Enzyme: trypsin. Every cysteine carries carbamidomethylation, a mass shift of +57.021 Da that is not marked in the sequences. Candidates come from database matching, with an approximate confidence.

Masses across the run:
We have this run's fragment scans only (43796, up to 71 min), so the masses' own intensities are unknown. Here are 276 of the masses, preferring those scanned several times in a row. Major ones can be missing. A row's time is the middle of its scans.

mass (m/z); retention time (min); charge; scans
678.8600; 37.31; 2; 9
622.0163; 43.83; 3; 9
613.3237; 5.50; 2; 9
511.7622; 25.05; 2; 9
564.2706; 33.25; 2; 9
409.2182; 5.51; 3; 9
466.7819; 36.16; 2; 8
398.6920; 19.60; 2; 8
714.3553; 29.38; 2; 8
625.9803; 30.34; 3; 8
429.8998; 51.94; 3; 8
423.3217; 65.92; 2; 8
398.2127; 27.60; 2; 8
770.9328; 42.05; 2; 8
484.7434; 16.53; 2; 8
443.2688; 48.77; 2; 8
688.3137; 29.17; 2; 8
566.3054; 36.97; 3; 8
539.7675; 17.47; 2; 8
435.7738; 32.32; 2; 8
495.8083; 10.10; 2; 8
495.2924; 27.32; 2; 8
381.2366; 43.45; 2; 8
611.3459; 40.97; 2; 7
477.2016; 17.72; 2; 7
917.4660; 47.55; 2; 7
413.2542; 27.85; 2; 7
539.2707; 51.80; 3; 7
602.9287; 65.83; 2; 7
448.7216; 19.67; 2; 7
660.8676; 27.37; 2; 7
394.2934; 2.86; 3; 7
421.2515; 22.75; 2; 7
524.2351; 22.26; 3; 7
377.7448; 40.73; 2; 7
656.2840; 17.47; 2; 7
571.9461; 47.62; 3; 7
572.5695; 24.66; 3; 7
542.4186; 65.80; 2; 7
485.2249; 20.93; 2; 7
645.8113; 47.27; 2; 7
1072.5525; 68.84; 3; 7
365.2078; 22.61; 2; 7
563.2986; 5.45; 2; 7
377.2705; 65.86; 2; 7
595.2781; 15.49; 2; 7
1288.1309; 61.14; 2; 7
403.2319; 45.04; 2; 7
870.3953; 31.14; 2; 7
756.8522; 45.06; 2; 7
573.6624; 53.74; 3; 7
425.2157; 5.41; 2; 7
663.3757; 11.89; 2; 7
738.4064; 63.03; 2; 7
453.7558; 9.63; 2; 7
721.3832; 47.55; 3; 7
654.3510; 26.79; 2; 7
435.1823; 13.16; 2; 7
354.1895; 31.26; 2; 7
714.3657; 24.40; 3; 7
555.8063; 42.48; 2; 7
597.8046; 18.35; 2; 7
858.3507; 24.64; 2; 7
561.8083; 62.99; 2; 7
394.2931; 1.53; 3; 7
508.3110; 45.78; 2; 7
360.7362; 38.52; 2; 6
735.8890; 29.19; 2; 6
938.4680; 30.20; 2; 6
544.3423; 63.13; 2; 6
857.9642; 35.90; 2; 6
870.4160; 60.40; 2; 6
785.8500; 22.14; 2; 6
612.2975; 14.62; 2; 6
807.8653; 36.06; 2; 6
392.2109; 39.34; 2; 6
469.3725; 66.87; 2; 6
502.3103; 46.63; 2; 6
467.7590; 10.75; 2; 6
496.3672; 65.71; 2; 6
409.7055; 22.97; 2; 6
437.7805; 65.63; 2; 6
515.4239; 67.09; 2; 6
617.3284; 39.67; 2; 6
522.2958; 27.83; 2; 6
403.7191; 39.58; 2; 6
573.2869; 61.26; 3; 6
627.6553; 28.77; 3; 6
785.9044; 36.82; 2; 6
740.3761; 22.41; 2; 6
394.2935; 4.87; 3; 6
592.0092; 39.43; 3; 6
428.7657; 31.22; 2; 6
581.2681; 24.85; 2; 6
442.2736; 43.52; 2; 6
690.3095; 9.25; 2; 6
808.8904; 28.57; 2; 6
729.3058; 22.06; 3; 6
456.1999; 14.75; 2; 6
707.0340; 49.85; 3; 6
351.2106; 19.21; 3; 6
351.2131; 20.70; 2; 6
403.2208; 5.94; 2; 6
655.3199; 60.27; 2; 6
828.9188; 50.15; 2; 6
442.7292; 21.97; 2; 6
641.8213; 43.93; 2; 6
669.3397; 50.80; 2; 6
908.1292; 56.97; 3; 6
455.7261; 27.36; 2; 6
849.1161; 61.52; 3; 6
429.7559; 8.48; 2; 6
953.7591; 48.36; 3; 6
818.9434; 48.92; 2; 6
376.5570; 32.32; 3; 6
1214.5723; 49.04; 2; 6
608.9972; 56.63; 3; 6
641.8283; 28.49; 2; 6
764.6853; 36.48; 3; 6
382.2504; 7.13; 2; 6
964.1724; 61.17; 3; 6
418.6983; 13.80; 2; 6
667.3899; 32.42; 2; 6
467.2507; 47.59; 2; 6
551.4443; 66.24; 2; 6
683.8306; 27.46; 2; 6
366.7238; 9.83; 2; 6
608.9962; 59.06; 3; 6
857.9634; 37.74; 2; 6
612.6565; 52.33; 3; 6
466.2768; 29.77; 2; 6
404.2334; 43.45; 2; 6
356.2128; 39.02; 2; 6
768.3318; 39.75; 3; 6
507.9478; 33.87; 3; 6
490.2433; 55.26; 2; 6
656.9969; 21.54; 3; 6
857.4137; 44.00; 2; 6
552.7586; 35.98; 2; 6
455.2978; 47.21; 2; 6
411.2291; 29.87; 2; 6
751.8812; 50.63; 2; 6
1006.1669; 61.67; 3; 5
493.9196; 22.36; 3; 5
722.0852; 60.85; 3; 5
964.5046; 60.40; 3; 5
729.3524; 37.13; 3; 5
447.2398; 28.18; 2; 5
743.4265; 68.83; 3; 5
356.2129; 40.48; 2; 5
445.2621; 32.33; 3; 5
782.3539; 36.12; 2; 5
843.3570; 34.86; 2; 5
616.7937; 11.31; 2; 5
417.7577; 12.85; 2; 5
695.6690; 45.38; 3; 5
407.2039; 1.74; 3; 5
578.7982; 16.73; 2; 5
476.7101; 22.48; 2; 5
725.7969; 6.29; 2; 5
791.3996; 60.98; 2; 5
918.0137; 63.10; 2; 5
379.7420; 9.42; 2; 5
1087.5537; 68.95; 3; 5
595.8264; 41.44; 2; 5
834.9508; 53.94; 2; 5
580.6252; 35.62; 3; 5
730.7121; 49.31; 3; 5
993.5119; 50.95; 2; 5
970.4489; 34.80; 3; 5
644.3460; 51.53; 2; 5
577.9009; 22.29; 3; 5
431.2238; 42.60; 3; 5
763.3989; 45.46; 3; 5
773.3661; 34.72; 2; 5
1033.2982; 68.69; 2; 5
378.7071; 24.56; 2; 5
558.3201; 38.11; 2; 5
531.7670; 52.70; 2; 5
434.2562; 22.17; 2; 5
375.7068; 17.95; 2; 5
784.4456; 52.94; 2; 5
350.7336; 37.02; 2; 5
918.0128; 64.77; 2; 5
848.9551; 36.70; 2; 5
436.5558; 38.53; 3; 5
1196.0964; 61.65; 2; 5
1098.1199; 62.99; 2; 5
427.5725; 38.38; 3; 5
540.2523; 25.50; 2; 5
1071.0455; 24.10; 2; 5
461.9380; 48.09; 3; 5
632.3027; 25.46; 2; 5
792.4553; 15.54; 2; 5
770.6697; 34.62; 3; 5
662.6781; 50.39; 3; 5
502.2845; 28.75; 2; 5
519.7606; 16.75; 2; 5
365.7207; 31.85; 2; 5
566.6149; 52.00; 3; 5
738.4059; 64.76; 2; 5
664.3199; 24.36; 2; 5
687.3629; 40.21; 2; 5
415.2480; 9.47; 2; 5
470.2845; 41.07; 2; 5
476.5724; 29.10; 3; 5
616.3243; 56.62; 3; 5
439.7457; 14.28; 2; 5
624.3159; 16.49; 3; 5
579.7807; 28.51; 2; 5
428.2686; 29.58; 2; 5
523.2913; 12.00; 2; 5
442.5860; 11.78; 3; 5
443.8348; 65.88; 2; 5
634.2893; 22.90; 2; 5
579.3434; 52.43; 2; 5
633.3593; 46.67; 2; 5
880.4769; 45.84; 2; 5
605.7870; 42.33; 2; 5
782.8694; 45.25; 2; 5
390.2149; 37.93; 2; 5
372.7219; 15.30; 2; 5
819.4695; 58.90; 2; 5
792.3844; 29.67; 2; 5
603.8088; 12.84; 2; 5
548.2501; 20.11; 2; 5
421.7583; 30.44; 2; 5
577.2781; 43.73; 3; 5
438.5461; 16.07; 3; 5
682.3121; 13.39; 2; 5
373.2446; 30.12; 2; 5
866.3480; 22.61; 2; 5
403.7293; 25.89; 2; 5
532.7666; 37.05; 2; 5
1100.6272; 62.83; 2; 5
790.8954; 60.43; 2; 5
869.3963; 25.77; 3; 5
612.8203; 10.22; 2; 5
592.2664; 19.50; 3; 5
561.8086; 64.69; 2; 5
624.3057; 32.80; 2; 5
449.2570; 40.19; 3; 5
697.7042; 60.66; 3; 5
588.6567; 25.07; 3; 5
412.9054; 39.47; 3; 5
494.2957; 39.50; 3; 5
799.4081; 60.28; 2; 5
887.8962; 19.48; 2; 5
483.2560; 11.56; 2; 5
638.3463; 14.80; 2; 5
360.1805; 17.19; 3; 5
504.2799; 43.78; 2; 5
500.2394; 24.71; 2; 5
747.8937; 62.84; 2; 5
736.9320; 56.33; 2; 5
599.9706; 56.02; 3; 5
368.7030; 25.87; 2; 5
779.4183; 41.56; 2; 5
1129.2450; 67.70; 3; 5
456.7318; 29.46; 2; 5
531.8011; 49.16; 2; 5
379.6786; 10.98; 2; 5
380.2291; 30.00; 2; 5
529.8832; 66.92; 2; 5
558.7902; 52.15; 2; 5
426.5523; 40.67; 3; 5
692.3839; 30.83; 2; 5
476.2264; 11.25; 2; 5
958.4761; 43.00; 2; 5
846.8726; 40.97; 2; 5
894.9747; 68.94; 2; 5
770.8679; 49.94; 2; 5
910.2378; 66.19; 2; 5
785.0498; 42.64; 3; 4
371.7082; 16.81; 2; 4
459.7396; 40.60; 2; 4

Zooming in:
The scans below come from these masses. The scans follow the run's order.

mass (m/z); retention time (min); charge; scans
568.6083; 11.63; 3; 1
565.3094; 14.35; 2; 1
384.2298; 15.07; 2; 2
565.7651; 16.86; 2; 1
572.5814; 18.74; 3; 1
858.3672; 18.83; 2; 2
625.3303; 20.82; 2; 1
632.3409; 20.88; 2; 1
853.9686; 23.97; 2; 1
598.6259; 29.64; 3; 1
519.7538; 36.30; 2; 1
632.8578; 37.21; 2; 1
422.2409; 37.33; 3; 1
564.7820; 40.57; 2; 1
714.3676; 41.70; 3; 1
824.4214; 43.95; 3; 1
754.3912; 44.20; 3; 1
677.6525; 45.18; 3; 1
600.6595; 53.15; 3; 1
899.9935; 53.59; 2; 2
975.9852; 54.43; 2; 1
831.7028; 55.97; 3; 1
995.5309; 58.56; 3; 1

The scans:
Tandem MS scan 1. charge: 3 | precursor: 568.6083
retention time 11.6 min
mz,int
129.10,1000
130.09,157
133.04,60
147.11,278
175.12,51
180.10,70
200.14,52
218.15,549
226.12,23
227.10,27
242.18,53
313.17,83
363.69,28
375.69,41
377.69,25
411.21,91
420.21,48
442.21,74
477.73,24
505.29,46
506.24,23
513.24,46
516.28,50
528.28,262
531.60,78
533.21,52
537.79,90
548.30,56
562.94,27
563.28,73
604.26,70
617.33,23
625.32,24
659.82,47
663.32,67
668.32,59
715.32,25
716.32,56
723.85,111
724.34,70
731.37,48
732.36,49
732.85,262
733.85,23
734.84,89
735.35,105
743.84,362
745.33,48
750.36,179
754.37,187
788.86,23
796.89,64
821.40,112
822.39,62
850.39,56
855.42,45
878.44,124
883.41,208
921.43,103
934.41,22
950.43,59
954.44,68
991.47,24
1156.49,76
Hits:
#1 LREEPEEASDKSDAK: 99%
Labelled peaks:
y1-H2O 129.10
y1-NH3 130.09
y1 147.11
y2-H2O 200.14
y2 218.15
EP internal 227.10
b5(2+) 313.17
y7(2+) 375.69
b6(2+) 377.69
y8(2+) 411.21
y4 420.21
b7(2+) 442.21
b8(2+) 477.73
b4 528.28
y5 548.30
prec-NH3(3+) 562.94
b5 625.32
y6 663.32
y7-H2O 732.36
b13-H2O(2+) 734.84
b13(2+) 743.84
y7 750.36
b6 754.37
y8 821.40
a7 855.42
b7 883.41
y9 950.43
b8 954.44
b10 1156.49

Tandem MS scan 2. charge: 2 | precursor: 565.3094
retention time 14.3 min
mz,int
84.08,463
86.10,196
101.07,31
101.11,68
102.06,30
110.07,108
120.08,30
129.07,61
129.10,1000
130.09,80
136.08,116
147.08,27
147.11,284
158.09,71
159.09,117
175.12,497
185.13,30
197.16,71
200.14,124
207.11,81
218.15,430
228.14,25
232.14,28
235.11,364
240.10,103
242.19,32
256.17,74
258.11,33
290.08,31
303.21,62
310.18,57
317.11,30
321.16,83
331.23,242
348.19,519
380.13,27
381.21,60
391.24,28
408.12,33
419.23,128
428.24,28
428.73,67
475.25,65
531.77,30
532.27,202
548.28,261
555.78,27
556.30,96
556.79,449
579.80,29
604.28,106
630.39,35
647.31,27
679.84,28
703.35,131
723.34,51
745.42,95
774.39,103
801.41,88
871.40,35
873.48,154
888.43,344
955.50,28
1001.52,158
Hits:
#1 KLNAVEYHR: 98%
Labelled peaks:
K-NH3 immonium 84.08
L/I immonium 86.10
a1 101.11
E immonium 102.06
H immonium 110.07
Y immonium 136.08
y1-NH3 158.09
y1 175.12
b2 242.19
y3 475.25
prec-NH3(2+) 556.79
y4 604.28
y5 703.35
y6 774.39
b7-NH3 801.41
y7-NH3 871.40
y7 888.43
b8 955.50
y8 1001.52

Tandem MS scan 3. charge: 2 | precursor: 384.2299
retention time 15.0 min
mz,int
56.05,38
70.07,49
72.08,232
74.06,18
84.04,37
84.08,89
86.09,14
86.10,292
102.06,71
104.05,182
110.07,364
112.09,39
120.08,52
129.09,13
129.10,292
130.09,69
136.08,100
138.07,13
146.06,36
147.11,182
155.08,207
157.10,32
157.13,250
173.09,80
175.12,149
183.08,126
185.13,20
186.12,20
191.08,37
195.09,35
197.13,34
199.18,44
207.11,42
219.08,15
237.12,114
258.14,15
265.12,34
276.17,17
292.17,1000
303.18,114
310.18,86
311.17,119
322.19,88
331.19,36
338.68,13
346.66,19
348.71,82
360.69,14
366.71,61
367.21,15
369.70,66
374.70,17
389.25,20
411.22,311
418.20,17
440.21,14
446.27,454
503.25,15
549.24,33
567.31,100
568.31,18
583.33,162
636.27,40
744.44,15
Hits:
#1 ALHGLTR: 90%
Labelled peaks:
T immonium 74.06
L/I immonium 86.10
H immonium 110.07
R-NH3 immonium 112.09
a2 157.13
y1 175.12
b2 185.13
HG internal 195.09
y2 276.17
y5(2+) 292.17
b3 322.19
y6(2+) 348.71
y3 389.25
y4 446.27
y5 583.33

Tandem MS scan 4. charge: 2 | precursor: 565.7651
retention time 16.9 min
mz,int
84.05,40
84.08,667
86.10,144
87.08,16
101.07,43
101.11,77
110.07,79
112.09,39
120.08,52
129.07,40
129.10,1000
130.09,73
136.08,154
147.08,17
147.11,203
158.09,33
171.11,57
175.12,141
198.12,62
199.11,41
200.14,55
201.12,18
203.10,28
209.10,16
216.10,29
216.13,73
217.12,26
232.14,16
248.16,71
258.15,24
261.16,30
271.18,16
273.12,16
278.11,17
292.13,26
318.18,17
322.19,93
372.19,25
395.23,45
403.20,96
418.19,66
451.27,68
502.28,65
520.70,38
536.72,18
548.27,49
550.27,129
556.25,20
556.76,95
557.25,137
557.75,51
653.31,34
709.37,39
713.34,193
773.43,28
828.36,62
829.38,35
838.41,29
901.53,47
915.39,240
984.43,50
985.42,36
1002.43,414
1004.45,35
Hits:
#1 KSSDYFGNGR: 99%
Labelled peaks:
K-NH3 immonium 84.08
a1 101.11
R-NH3 immonium 112.09
F immonium 120.08
Y immonium 136.08
y1-NH3 158.09
y1 175.12
b2-H2O 198.12
b2-NH3 199.11
b2 216.13
y2 232.14
y4 403.20
b4 418.19
y5 550.27
prec-H2O(2+) 556.76
prec-NH3(2+) 557.25
y6 713.34
y7 828.36
y8 915.39
y9 1002.43

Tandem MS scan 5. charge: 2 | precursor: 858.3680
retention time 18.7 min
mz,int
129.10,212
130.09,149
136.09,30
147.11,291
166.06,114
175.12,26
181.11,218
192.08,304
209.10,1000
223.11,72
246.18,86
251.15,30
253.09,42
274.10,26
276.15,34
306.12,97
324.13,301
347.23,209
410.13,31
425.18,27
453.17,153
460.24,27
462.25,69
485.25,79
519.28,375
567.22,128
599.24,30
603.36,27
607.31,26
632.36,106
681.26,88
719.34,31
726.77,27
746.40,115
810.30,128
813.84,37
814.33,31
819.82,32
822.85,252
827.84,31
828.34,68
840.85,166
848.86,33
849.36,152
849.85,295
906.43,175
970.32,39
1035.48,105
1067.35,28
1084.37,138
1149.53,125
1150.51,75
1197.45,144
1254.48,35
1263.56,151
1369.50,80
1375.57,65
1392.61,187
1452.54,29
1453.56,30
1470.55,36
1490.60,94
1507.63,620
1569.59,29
Hits:
#1 AHDENNECNIGDTVK: 99%
Labelled peaks:
y1-H2O 129.10
y1-NH3 130.09
y1 147.11
a2 181.11
b2 209.10
y2 246.18
HD internal 253.09
GDT internal 274.10
b3-H2O 306.12
b3 324.13
y3 347.23
a4 425.18
b4 453.17
y4 462.25
y5 519.28
b5 567.22
b10(2+) 599.24
y6 632.36
b6 681.26
b13-H2O(2+) 726.77
y7 746.40
b7 810.30
y14-H2O(2+) 813.84
y14-NH3(2+) 814.33
y14(2+) 822.85
prec-H2O(2+) 849.36
prec-NH3(2+) 849.85
y8 906.43
b8 970.32
y9 1035.48
b9-NH3 1067.35
b9 1084.37
y10 1149.53
b10 1197.45
b11 1254.48
y11 1263.56
b12 1369.50
y12-NH3 1375.57
y12 1392.61
b13-H2O 1452.54
b13 1470.55
y13-NH3 1490.60
y13 1507.63

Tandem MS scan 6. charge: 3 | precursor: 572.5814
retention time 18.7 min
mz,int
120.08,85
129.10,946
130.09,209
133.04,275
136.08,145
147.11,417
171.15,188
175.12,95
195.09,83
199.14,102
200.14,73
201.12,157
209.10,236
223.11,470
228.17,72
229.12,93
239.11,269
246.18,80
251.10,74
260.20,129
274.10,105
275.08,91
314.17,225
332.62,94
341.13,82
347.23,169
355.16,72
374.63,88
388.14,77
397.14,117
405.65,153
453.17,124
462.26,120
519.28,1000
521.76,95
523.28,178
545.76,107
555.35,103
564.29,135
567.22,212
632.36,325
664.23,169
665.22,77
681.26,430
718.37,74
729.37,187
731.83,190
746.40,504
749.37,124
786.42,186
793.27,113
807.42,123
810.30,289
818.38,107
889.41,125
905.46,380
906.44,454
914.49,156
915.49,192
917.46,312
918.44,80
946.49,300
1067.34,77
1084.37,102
The same neutral mass as scan 5, at another charge and at about the same time. Recurring here: that scan's y1, y2, y3, y4, y5, y6, y7 and y8.
Hits:
#1 AHDENNECNIGDTVK: 99%
Labelled peaks:
y1-H2O 129.10
y1-NH3 130.09
C(cam) immonium 133.04
y1 147.11
TV internal 201.12
b2 209.10
y2-H2O 228.17
y2 246.18
GDT internal 274.10
CN internal 275.08
b6-NH3(2+) 332.62
b6(2+) 341.13
y3 347.23
b7-NH3(2+) 397.14
b7(2+) 405.65
b4 453.17
y4 462.26
y5 519.28
b5 567.22
y6 632.36
b6-NH3 664.23
b6 681.26
y7-NH3 729.37
y7 746.40
b7-NH3 793.27
b7 810.30
y8-NH3 889.41
y8 906.44
b9-NH3 1067.34
b9 1084.37

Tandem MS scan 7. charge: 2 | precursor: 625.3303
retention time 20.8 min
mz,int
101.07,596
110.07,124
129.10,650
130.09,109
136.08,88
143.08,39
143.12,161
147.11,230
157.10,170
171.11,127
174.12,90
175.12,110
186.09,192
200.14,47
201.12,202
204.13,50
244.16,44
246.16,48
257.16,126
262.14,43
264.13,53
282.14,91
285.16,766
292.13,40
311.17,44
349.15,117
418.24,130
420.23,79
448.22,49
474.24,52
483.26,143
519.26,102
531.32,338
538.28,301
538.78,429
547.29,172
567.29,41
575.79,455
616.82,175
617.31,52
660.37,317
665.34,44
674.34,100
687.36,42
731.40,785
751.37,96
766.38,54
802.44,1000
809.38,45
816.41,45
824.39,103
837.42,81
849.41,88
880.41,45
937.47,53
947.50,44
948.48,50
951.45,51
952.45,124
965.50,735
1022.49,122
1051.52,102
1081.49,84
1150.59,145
Hits:
#1 VGQYAAEIRDK: 99%
Labelled peaks:
Q immonium 101.07
a2 129.10
y1-NH3 130.09
Y immonium 136.08
AA internal 143.08
y1 147.11
b2 157.10
GQ internal 186.09
a3 257.16
y2 262.14
QY-CO internal 264.13
b3 285.16
QY internal 292.13
GQY internal 349.15
y3 418.24
b4 448.22
y8(2+) 483.26
b5 519.26
y4 531.32
y9-H2O(2+) 538.28
y9-NH3(2+) 538.78
y9(2+) 547.29
y10-NH3(2+) 567.29
y10(2+) 575.79
prec-NH3(2+) 616.82
y5 660.37
y6 731.40
y7 802.44
y8-H2O 947.50
y8-NH3 948.48
y8 965.50
y10 1150.59

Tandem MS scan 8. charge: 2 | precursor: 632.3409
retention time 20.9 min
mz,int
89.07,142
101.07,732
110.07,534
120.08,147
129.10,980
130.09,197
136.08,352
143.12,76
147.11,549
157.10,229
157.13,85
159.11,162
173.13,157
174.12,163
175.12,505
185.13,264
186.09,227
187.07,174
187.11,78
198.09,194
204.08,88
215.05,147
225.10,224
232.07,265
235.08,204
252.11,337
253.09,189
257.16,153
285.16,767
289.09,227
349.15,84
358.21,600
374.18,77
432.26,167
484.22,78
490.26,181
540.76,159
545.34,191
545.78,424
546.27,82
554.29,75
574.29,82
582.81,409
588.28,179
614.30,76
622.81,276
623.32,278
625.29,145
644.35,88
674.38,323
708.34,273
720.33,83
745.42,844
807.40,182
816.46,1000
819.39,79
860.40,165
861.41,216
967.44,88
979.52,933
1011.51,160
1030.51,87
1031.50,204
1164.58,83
Against scan 7, the neutral mass is about 14.02 Da heavier. Recurring here: that scan's b2, b3 and y1. Moved by the same mass: scan 7's y3 to 432.26, y4 to 545.34, y5 to 674.38, y6 to 745.42, y7 to 816.46.
Hits:
#1 VGQYAAEIRD(me)K: 65%
#2 VGQYAAEIR(me)DK: 25%
These differ only in where the modification sits.
Labelled peaks under the best match:
Q immonium 101.07
a2 129.10
y1-NH3 130.09
Y immonium 136.08
y1 147.11
b2 157.10
GQ internal 186.09
a3 257.16
b3 285.16
GQY internal 349.15
y3 432.26
y8(2+) 490.26
y4 545.34
y9-NH3(2+) 545.78
y9(2+) 554.29
y10-NH3(2+) 574.29
y10(2+) 582.81
y5 674.38
y6 745.42
y7 816.46
y8 979.52
y10 1164.58

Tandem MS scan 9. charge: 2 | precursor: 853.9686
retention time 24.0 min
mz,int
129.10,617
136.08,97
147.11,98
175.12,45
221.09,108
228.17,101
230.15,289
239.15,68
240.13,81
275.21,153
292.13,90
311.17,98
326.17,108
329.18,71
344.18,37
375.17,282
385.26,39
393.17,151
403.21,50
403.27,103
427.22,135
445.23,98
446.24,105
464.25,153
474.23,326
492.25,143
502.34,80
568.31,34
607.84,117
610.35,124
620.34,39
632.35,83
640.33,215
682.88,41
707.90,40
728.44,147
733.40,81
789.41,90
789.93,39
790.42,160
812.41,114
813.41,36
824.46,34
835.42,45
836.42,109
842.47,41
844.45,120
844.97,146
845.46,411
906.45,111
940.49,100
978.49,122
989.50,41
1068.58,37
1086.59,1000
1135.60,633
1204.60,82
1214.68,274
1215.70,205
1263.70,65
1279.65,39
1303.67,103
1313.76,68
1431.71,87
Hits:
#1 YGATVKPFNPEVQKK picked at isotope +1: 99%
Labelled peaks:
y1-H2O 129.10
Y immonium 136.08
y1 147.11
b2 221.09
VK internal 228.17
y2 275.21
b3 292.13
PEV internal 326.17
GATV internal 329.18
b4-H2O 375.17
y3-H2O 385.26
b4 393.17
y3 403.27
a5 464.25
b5-H2O 474.23
b5 492.25
y4 502.34
y10(2+) 607.84
b6 620.34
y12(2+) 707.90
y6 728.44
y7-H2O 824.46
y7 842.47
prec-H2O(2+) 844.45
prec-NH3(2+) 844.97
b9 978.49
y9-H2O 1068.58
y9 1086.59
b11 1204.60
y10 1214.68
b12 1303.67
y11 1313.76
b13 1431.71

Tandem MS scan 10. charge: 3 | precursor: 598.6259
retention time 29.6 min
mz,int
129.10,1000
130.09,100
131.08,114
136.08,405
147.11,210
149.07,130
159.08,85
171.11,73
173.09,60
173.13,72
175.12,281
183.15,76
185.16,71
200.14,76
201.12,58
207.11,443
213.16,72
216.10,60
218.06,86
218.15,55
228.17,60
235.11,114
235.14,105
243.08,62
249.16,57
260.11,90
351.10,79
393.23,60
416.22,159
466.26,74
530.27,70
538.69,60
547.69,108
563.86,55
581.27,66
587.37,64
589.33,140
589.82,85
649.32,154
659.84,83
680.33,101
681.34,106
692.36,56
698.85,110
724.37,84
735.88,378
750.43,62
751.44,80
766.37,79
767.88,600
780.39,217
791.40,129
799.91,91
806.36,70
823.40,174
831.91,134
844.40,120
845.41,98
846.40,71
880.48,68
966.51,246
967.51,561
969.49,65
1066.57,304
Hits:
#1 SFYVGDGVKEEDIHAK: 90%
Labelled peaks:
y1-H2O 129.10
y1-NH3 130.09
Y immonium 136.08
y1 147.11
y2-H2O 200.14
y2-NH3 201.12
a2 207.11
y2 218.15
b2 235.11
y12(2+) 649.32
y13(2+) 698.85
y14(2+) 780.39
y7-H2O 823.40
y15-NH3(2+) 845.41
y8 969.49

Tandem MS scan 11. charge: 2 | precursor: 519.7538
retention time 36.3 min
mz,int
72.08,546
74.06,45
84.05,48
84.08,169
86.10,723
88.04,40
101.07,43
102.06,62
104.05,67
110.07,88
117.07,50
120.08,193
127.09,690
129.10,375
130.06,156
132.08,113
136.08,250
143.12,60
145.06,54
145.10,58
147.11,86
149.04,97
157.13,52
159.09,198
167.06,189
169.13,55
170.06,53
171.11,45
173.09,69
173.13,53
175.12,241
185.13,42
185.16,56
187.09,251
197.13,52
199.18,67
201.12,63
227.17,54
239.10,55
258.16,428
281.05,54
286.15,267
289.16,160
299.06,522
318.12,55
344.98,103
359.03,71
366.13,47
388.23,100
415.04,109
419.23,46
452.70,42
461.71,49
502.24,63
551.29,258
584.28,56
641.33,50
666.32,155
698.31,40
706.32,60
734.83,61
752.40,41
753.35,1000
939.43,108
Hits:
#1 VWSDYVGGR: 99%
Labelled peaks:
V immonium 72.08
D immonium 88.04
Y immonium 136.08
W immonium 159.09
y1 175.12
a2 258.16
b2 286.15
y3 289.16
SDY internal 366.13
y4 388.23
y8-NH3(2+) 461.71
y5 551.29
y6 666.32
y7 753.35
y8 939.43

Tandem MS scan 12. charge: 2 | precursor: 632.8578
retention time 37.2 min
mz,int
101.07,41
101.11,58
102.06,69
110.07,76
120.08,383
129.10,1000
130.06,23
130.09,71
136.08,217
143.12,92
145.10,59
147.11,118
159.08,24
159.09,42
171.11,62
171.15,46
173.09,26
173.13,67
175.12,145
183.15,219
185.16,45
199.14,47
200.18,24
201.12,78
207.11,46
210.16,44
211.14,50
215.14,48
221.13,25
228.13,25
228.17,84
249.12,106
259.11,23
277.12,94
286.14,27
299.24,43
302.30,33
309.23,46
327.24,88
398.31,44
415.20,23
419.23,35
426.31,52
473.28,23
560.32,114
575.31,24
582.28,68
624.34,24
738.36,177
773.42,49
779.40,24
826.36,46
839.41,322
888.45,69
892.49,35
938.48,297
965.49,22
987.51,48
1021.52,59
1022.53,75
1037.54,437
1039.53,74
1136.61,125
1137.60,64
Hits:
#1 KVVVTGVEMFR: 99%
Labelled peaks:
a1 101.11
E immonium 102.06
F immonium 120.08
TG internal 159.08
VV-CO internal 171.15
VT-CO internal 173.13
y1 175.12
VV internal 199.14
a2 200.18
VT internal 201.12
b2-H2O 210.16
b2-NH3 211.14
b2 228.17
GVE internal 286.14
a3 299.24
b3-H2O 309.23
b3 327.24
a4 398.31
b4 426.31
prec-NH3(2+) 624.34
y6 738.36
y7 839.41
y8 938.48
y9 1037.54
y10 1136.61

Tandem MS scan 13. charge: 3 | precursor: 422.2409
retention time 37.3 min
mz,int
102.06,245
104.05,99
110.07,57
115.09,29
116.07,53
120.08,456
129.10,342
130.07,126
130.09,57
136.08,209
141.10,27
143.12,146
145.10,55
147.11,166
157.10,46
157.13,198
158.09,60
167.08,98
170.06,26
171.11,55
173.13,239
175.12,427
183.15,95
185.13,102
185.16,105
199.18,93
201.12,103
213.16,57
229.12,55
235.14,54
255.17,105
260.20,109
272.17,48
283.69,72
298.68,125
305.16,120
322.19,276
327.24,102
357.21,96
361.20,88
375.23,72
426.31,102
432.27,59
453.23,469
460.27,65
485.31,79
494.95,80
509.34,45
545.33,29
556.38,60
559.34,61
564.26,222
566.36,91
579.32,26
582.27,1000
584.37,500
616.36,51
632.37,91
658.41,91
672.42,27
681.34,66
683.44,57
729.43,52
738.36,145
Same neutral mass as scan 12, at another charge and at about the same time. Recurring here: that scan's b3, b4, y1 and y6.
Hits:
#1 KVVVTGVEMFR: 99%
Labelled peaks:
E immonium 102.06
M immonium 104.05
F immonium 120.08
GV-CO internal 129.10
GV internal 157.10
y1-NH3 158.09
VT-CO internal 173.13
y1 175.12
VT internal 201.12
VE internal 229.12
b5-H2O(2+) 255.17
b6-H2O(2+) 283.69
y2-NH3 305.16
y2 322.19
b3 327.24
VVTG internal 357.21
b4 426.31
y3 453.23
b5-H2O 509.34
a6 556.38
y4-H2O 564.26
b6-H2O 566.36
y4 582.27
b6 584.37
y5 681.34
b7 683.44
y6 738.36

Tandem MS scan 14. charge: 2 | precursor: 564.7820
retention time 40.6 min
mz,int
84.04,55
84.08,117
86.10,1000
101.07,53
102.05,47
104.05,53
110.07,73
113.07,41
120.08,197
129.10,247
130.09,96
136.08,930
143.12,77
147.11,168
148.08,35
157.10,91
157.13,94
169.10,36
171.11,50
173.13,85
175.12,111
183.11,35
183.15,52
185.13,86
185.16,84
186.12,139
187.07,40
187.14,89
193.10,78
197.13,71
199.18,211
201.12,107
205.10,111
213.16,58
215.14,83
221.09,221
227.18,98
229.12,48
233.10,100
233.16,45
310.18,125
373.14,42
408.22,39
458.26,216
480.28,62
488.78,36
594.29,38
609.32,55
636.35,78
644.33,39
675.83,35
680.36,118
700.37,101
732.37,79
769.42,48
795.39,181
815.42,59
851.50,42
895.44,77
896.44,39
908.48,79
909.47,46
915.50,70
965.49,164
Hits:
#1 YGLDAEGIYK: 99%
Labelled peaks:
E-H2O immonium 84.04
K-NH3 immonium 84.08
L/I immonium 86.10
E immonium 102.05
y1-H2O 129.10
y1-NH3 130.09
Y immonium 136.08
GL-CO internal 143.12
y1 147.11
GL internal 171.11
DA internal 187.07
a2 193.10
LD-CO internal 201.12
b2 221.09
LD internal 229.12
y2 310.18
DAEG internal 373.14
y4 480.28
y5 609.32
y6 680.36
y7 795.39
y8 908.48
y9 965.49

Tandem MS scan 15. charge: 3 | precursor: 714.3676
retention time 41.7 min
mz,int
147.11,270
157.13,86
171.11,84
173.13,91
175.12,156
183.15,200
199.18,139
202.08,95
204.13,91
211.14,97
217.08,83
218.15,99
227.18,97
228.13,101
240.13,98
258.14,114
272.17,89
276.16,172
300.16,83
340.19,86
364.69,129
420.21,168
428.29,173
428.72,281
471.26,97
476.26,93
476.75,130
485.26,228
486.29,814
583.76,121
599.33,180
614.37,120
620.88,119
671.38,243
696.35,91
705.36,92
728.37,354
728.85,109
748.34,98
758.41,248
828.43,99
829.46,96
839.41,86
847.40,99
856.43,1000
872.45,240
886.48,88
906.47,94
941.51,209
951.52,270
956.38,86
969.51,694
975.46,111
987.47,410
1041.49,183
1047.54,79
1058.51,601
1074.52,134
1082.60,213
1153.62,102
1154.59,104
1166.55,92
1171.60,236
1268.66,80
Hits:
#1 TRNNLEQILADNSGQPIEK picked at isotope +1: 99%
Labelled peaks:
y1 147.11
PI-CO internal 183.15
IL-CO internal 199.18
NS internal 202.08
PI internal 211.14
IL internal 227.18
NL internal 228.13
y2-H2O 258.14
y2 276.16
b5(2+) 300.16
PIE internal 340.19
b6(2+) 364.69
b7-NH3(2+) 420.21
b7(2+) 428.72
b8-H2O(2+) 476.26
b8-NH3(2+) 476.75
b8(2+) 485.26
y4 486.29
b5 599.33
y6 671.38
b6 728.37
y7 758.41
a7 828.43
b7-NH3 839.41
b7 856.43
y8 872.45
a8 941.51
b8 969.51
y9 987.47
y10-NH3 1041.49
y10 1058.51
b9 1082.60
b10 1153.62
y11 1171.60
b11 1268.66

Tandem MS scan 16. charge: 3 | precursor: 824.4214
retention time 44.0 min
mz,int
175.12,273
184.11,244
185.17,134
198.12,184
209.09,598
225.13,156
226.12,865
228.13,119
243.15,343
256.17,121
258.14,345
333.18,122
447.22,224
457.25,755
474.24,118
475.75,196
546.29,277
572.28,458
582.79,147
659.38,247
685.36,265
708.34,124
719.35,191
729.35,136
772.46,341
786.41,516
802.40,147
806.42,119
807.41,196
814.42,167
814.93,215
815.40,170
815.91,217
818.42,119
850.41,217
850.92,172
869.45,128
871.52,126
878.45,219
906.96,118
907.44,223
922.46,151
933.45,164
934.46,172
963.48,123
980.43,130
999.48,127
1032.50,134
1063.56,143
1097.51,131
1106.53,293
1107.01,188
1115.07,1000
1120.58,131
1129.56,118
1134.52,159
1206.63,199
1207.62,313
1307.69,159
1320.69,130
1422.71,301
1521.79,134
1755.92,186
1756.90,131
Hits:
#1 NKPQFTPHVDTGDYVIIVNADK: 99%
Labelled peaks:
b2-H2O 225.13
b2-NH3 226.12
b2 243.15
y3 333.18
y4 447.22
PQFT internal 474.24
b8(2+) 475.75
y5 546.29
b10(2+) 582.79
y6 659.38
b13(2+) 719.35
y7 772.46
prec-H2O(3+) 818.42
b15(2+) 850.41
y16-H2O(2+) 869.45
y8 871.52
y16(2+) 878.45
b16(2+) 906.96
b8-NH3 933.45
b8-NH3+i 934.46
b17(2+) 963.48
y20(2+) 1115.07
y11 1206.63
y12 1307.69
y13 1422.71
y14 1521.79
y16 1755.92
Probable second peptide in the scan: SGIMCTIHAYTGDQM(ox)TLDGPQR [z=3] - y1 175.12, b3 258.14, y4 457.25, y5 572.28, y6 685.36, y7 786.41

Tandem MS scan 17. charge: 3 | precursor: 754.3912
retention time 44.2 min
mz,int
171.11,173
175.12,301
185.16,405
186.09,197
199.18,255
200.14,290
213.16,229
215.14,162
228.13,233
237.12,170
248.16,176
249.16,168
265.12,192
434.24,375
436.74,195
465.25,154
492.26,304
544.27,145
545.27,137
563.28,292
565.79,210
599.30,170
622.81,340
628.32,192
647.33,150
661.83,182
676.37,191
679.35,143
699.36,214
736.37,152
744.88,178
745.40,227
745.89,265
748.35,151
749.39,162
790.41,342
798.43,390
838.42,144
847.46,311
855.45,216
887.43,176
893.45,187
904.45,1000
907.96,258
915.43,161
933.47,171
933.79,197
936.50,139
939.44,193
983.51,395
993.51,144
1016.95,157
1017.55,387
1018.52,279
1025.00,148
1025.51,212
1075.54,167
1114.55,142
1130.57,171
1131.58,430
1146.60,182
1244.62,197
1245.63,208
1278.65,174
Hits:
#1 AKAGHYAVGQFNINNLEWTK: 90%
Labelled peaks:
AV internal 171.11
GQ internal 186.09
b2 200.14
NI internal 228.13
y2 248.16
y3 434.24
b5 465.25
b10(2+) 492.26
y4-H2O 545.27
y4 563.28
b11(2+) 565.79
b12(2+) 622.81
b6 628.32
y5 676.37
b13(2+) 679.35
b7 699.36
b14(2+) 736.37
y6 790.41
b8 798.43
b9-NH3 838.42
b9 855.45
y7-NH3 887.43
y7 904.45
b10 983.51
y8 1017.55
y9-NH3 1114.55
b11 1130.57
y9 1131.58
b12 1244.62
b12+i 1245.63
y10 1278.65

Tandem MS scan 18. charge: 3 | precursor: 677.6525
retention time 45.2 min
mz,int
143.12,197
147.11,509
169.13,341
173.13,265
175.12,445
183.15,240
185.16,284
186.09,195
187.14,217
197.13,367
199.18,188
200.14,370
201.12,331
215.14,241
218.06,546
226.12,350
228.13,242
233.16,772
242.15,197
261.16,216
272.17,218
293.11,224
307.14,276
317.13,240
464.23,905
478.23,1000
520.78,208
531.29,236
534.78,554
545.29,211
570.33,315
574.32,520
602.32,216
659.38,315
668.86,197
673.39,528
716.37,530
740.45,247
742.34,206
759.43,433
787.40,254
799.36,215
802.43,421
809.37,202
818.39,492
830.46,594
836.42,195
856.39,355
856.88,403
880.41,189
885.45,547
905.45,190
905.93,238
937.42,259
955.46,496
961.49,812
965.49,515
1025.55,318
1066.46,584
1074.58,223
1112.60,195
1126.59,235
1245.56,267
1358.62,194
Hits:
#1 EFRFDNAGEYEVGQEIK: 98%
Labelled peaks:
y1 147.11
y5 574.32
y6 673.39
y7 802.43
b6 809.37
b7 880.41
b8 937.42
y8 965.49
b9 1066.46

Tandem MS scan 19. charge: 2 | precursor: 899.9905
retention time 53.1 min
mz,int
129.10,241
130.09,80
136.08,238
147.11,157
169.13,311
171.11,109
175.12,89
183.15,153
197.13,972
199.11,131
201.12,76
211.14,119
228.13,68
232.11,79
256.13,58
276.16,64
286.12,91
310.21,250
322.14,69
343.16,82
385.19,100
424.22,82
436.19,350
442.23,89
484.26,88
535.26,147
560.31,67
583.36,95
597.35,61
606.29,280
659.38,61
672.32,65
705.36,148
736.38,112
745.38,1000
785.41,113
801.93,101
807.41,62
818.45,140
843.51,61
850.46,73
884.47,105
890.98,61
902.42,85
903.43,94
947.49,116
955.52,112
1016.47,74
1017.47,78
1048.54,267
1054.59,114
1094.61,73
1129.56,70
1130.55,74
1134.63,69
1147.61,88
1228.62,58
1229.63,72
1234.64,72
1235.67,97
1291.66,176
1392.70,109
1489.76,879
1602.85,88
Hits:
#1 VPIPTGSVTELVAVCEK: 90%
Labelled peaks:
y1-H2O 129.10
y1-NH3 130.09
y1 147.11
a2 169.13
VA internal 171.11
PI-CO internal 183.15
b2 197.13
PT internal 199.11
VT internal 201.12
PI internal 211.14
PTG internal 256.13
y2 276.16
b3 310.21
PTGS internal 343.16
y3 436.19
PTGSV internal 442.23
y4 535.26
y5 606.29
y6 705.36
y14-H2O(2+) 736.38
y14(2+) 745.38
y15(2+) 801.93
y7 818.45
y16(2+) 850.46
prec-H2O(2+) 890.98
y8 947.49
y9 1048.54
b11 1094.61
y10 1147.61
y11 1234.64
y12 1291.66
y13 1392.70
y14 1489.76
y15 1602.85

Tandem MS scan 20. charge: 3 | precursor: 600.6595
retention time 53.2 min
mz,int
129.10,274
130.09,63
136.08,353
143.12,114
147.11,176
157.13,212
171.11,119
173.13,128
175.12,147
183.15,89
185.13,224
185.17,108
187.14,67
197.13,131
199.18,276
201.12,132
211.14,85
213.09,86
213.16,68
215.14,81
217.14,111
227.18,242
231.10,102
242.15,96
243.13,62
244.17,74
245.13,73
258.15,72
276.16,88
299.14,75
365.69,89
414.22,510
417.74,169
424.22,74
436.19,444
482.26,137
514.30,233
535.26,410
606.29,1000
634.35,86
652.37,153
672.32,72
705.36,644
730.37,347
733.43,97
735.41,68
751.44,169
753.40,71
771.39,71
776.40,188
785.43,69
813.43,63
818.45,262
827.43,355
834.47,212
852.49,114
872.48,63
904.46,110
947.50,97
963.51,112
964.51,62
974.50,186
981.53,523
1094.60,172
Hits:
#1 VPIPTGSVTELVAVCEK picked at isotope +1: 98%
Labelled peaks:
y1-H2O 129.10
y1-NH3 130.09
VA-CO internal 143.12
y1 147.11
VA internal 171.11
VT-CO internal 173.13
PI-CO internal 183.15
LV-CO internal 185.17
b2 197.13
VT internal 201.12
PI internal 211.14
LV internal 213.16
EL-CO internal 215.14
EL internal 243.13
y2-H2O 258.15
y2 276.16
y3 436.19
y4 535.26
y5 606.29
b7-H2O 634.35
b7 652.37
y6 705.36
b8 751.44
y7 818.45
b9-H2O 834.47
b9 852.49
y8 947.50
b10-H2O 963.51
b10 981.53
b11 1094.60

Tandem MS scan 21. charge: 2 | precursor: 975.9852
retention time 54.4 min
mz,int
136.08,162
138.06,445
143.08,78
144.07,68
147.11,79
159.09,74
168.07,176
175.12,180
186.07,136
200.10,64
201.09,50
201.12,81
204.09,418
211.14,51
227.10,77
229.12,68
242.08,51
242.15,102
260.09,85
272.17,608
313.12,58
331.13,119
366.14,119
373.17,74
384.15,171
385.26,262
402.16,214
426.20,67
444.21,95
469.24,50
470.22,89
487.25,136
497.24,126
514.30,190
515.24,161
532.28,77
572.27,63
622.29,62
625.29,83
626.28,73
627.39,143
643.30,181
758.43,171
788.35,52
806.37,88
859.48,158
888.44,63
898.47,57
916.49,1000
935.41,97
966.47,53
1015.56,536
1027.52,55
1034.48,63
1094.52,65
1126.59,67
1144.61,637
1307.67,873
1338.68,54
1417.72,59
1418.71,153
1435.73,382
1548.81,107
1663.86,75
Hits:
#1 AAGSDLQYEVGTMIEIPR picked at isotope +1: 90%
Labelled peaks:
Y immonium 136.08
b2 143.08
y1 175.12
b3 200.10
DL-CO internal 201.12
IP internal 211.14
DL internal 229.12
GSD-H2O internal 242.08
LQ internal 242.15
GSD internal 260.09
y2 272.17
AGSD internal 331.13
GSDL internal 373.17
b5-H2O 384.15
y3 385.26
b5 402.16
SDLQ internal 444.21
b6-H2O 497.24
y4 514.30
b7-H2O 625.29
b7-NH3 626.28
y5 627.39
b7 643.30
y6 758.43
b8-H2O 788.35
b8 806.37
y7 859.48
y8 916.49
b9 935.41
y9 1015.56
b10 1034.48
y10-H2O 1126.59
y10 1144.61
y11 1307.67
y12-H2O 1417.72
y12-NH3 1418.71
y12 1435.73
y13 1548.81

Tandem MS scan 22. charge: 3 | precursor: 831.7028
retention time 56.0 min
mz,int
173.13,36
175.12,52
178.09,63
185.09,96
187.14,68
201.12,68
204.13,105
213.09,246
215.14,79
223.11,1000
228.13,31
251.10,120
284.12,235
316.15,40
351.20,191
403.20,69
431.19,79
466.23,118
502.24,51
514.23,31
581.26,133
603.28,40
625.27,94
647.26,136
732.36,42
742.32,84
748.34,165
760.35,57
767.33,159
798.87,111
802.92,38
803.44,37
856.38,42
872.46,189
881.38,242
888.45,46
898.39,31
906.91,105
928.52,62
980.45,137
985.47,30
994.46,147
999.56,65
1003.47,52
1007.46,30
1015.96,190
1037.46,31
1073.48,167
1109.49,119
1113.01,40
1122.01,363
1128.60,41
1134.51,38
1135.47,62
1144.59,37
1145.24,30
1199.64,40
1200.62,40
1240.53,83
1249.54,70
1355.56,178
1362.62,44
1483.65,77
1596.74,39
Hits:
#1 SYPDAFTDLKDMDINWDDFGK: 99%
Labelled peaks:
PD-CO internal 185.09
y2 204.13
PD internal 213.09
a2 223.11
IN internal 228.13
b2 251.10
PDA internal 284.12
y3 351.20
PDAF internal 431.19
y4 466.23
y5 581.26
PDAFTD internal 647.26
y12(2+) 742.32
y19(3+) 748.34
y6 767.33
y13(2+) 798.87
y14(2+) 856.38
y7 881.38
y15-NH3(2+) 898.39
y15(2+) 906.91
y16(2+) 980.45
y8 994.46
y17-NH3(2+) 1007.46
y17(2+) 1015.96
y18(2+) 1073.48
y9 1109.49
y19(2+) 1122.01
y10 1240.53
y11 1355.56
y12 1483.65
y13 1596.74

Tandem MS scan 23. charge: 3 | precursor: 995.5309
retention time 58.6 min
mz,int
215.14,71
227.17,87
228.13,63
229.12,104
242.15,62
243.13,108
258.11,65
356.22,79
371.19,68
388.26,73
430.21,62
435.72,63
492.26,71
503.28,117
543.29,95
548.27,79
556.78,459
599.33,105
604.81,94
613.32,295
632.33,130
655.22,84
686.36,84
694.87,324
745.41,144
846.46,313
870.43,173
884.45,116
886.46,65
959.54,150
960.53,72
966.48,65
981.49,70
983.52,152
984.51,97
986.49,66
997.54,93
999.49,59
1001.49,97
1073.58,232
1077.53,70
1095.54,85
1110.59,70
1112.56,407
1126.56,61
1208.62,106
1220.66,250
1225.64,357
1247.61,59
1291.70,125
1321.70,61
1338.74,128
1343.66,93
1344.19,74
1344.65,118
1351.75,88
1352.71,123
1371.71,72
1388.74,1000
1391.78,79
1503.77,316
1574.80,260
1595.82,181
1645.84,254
Hits:
#1 VEGKDNNLLELIAADPAFNLTLEDLQK picked at isotope +1: 99%
Labelled peaks:
LT internal 215.14
LL internal 227.17
NL internal 228.13
b2 229.12
LQ internal 242.15
LE internal 243.13
AAD internal 258.11
LLE internal 356.22
IAAD internal 371.19
y3 388.26
b8(2+) 435.72
b9(2+) 492.26
y4 503.28
PAFNL internal 543.29
b10-NH3(2+) 548.27
b10(2+) 556.78
b11-NH3(2+) 604.81
b11(2+) 613.32
y5 632.33
y12-NH3(2+) 686.36
y12(2+) 694.87
y6 745.41
y7 846.46
b8 870.43
y8 959.54
b9-NH3 966.48
b9 983.52
y9 1073.58
b10-NH3 1095.54
b10 1112.56
b11-NH3 1208.62
y10 1220.66
b11 1225.64
y11 1291.70
b12-NH3 1321.70
b12 1338.74
y12-NH3 1371.71
y12 1388.74
y13 1503.77
y14 1574.80
b15 1595.82
y15 1645.84

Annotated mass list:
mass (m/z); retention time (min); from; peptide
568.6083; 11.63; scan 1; LREEPEEASDKSDAK
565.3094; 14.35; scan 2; KLNAVEYHR
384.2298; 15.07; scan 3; ALHGLTR
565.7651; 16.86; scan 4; KSSDYFGNGR
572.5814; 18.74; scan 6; AHDENNECNIGDTVK
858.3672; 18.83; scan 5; AHDENNECNIGDTVK
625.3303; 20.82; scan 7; VGQYAAEIRDK
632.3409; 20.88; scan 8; VGQYAAEIRD(me)K (site uncertain)
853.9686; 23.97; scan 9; YGATVKPFNPEVQKK picked at isotope +1
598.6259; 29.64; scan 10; SFYVGDGVKEEDIHAK
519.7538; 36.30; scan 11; VWSDYVGGR
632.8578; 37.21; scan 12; KVVVTGVEMFR
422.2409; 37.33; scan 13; KVVVTGVEMFR
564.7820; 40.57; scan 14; YGLDAEGIYK
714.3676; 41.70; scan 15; TRNNLEQILADNSGQPIEK picked at isotope +1
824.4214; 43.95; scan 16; NKPQFTPHVDTGDYVIIVNADK
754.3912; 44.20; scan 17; AKAGHYAVGQFNINNLEWTK
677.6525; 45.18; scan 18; EFRFDNAGEYEVGQEIK
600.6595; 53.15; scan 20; VPIPTGSVTELVAVCEK picked at isotope +1
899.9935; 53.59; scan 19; VPIPTGSVTELVAVCEK
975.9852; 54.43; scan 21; AAGSDLQYEVGTMIEIPR picked at isotope +1
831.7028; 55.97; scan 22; SYPDAFTDLKDMDINWDDFGK
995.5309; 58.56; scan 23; VEGKDNNLLELIAADPAFNLTLEDLQK picked at isotope +1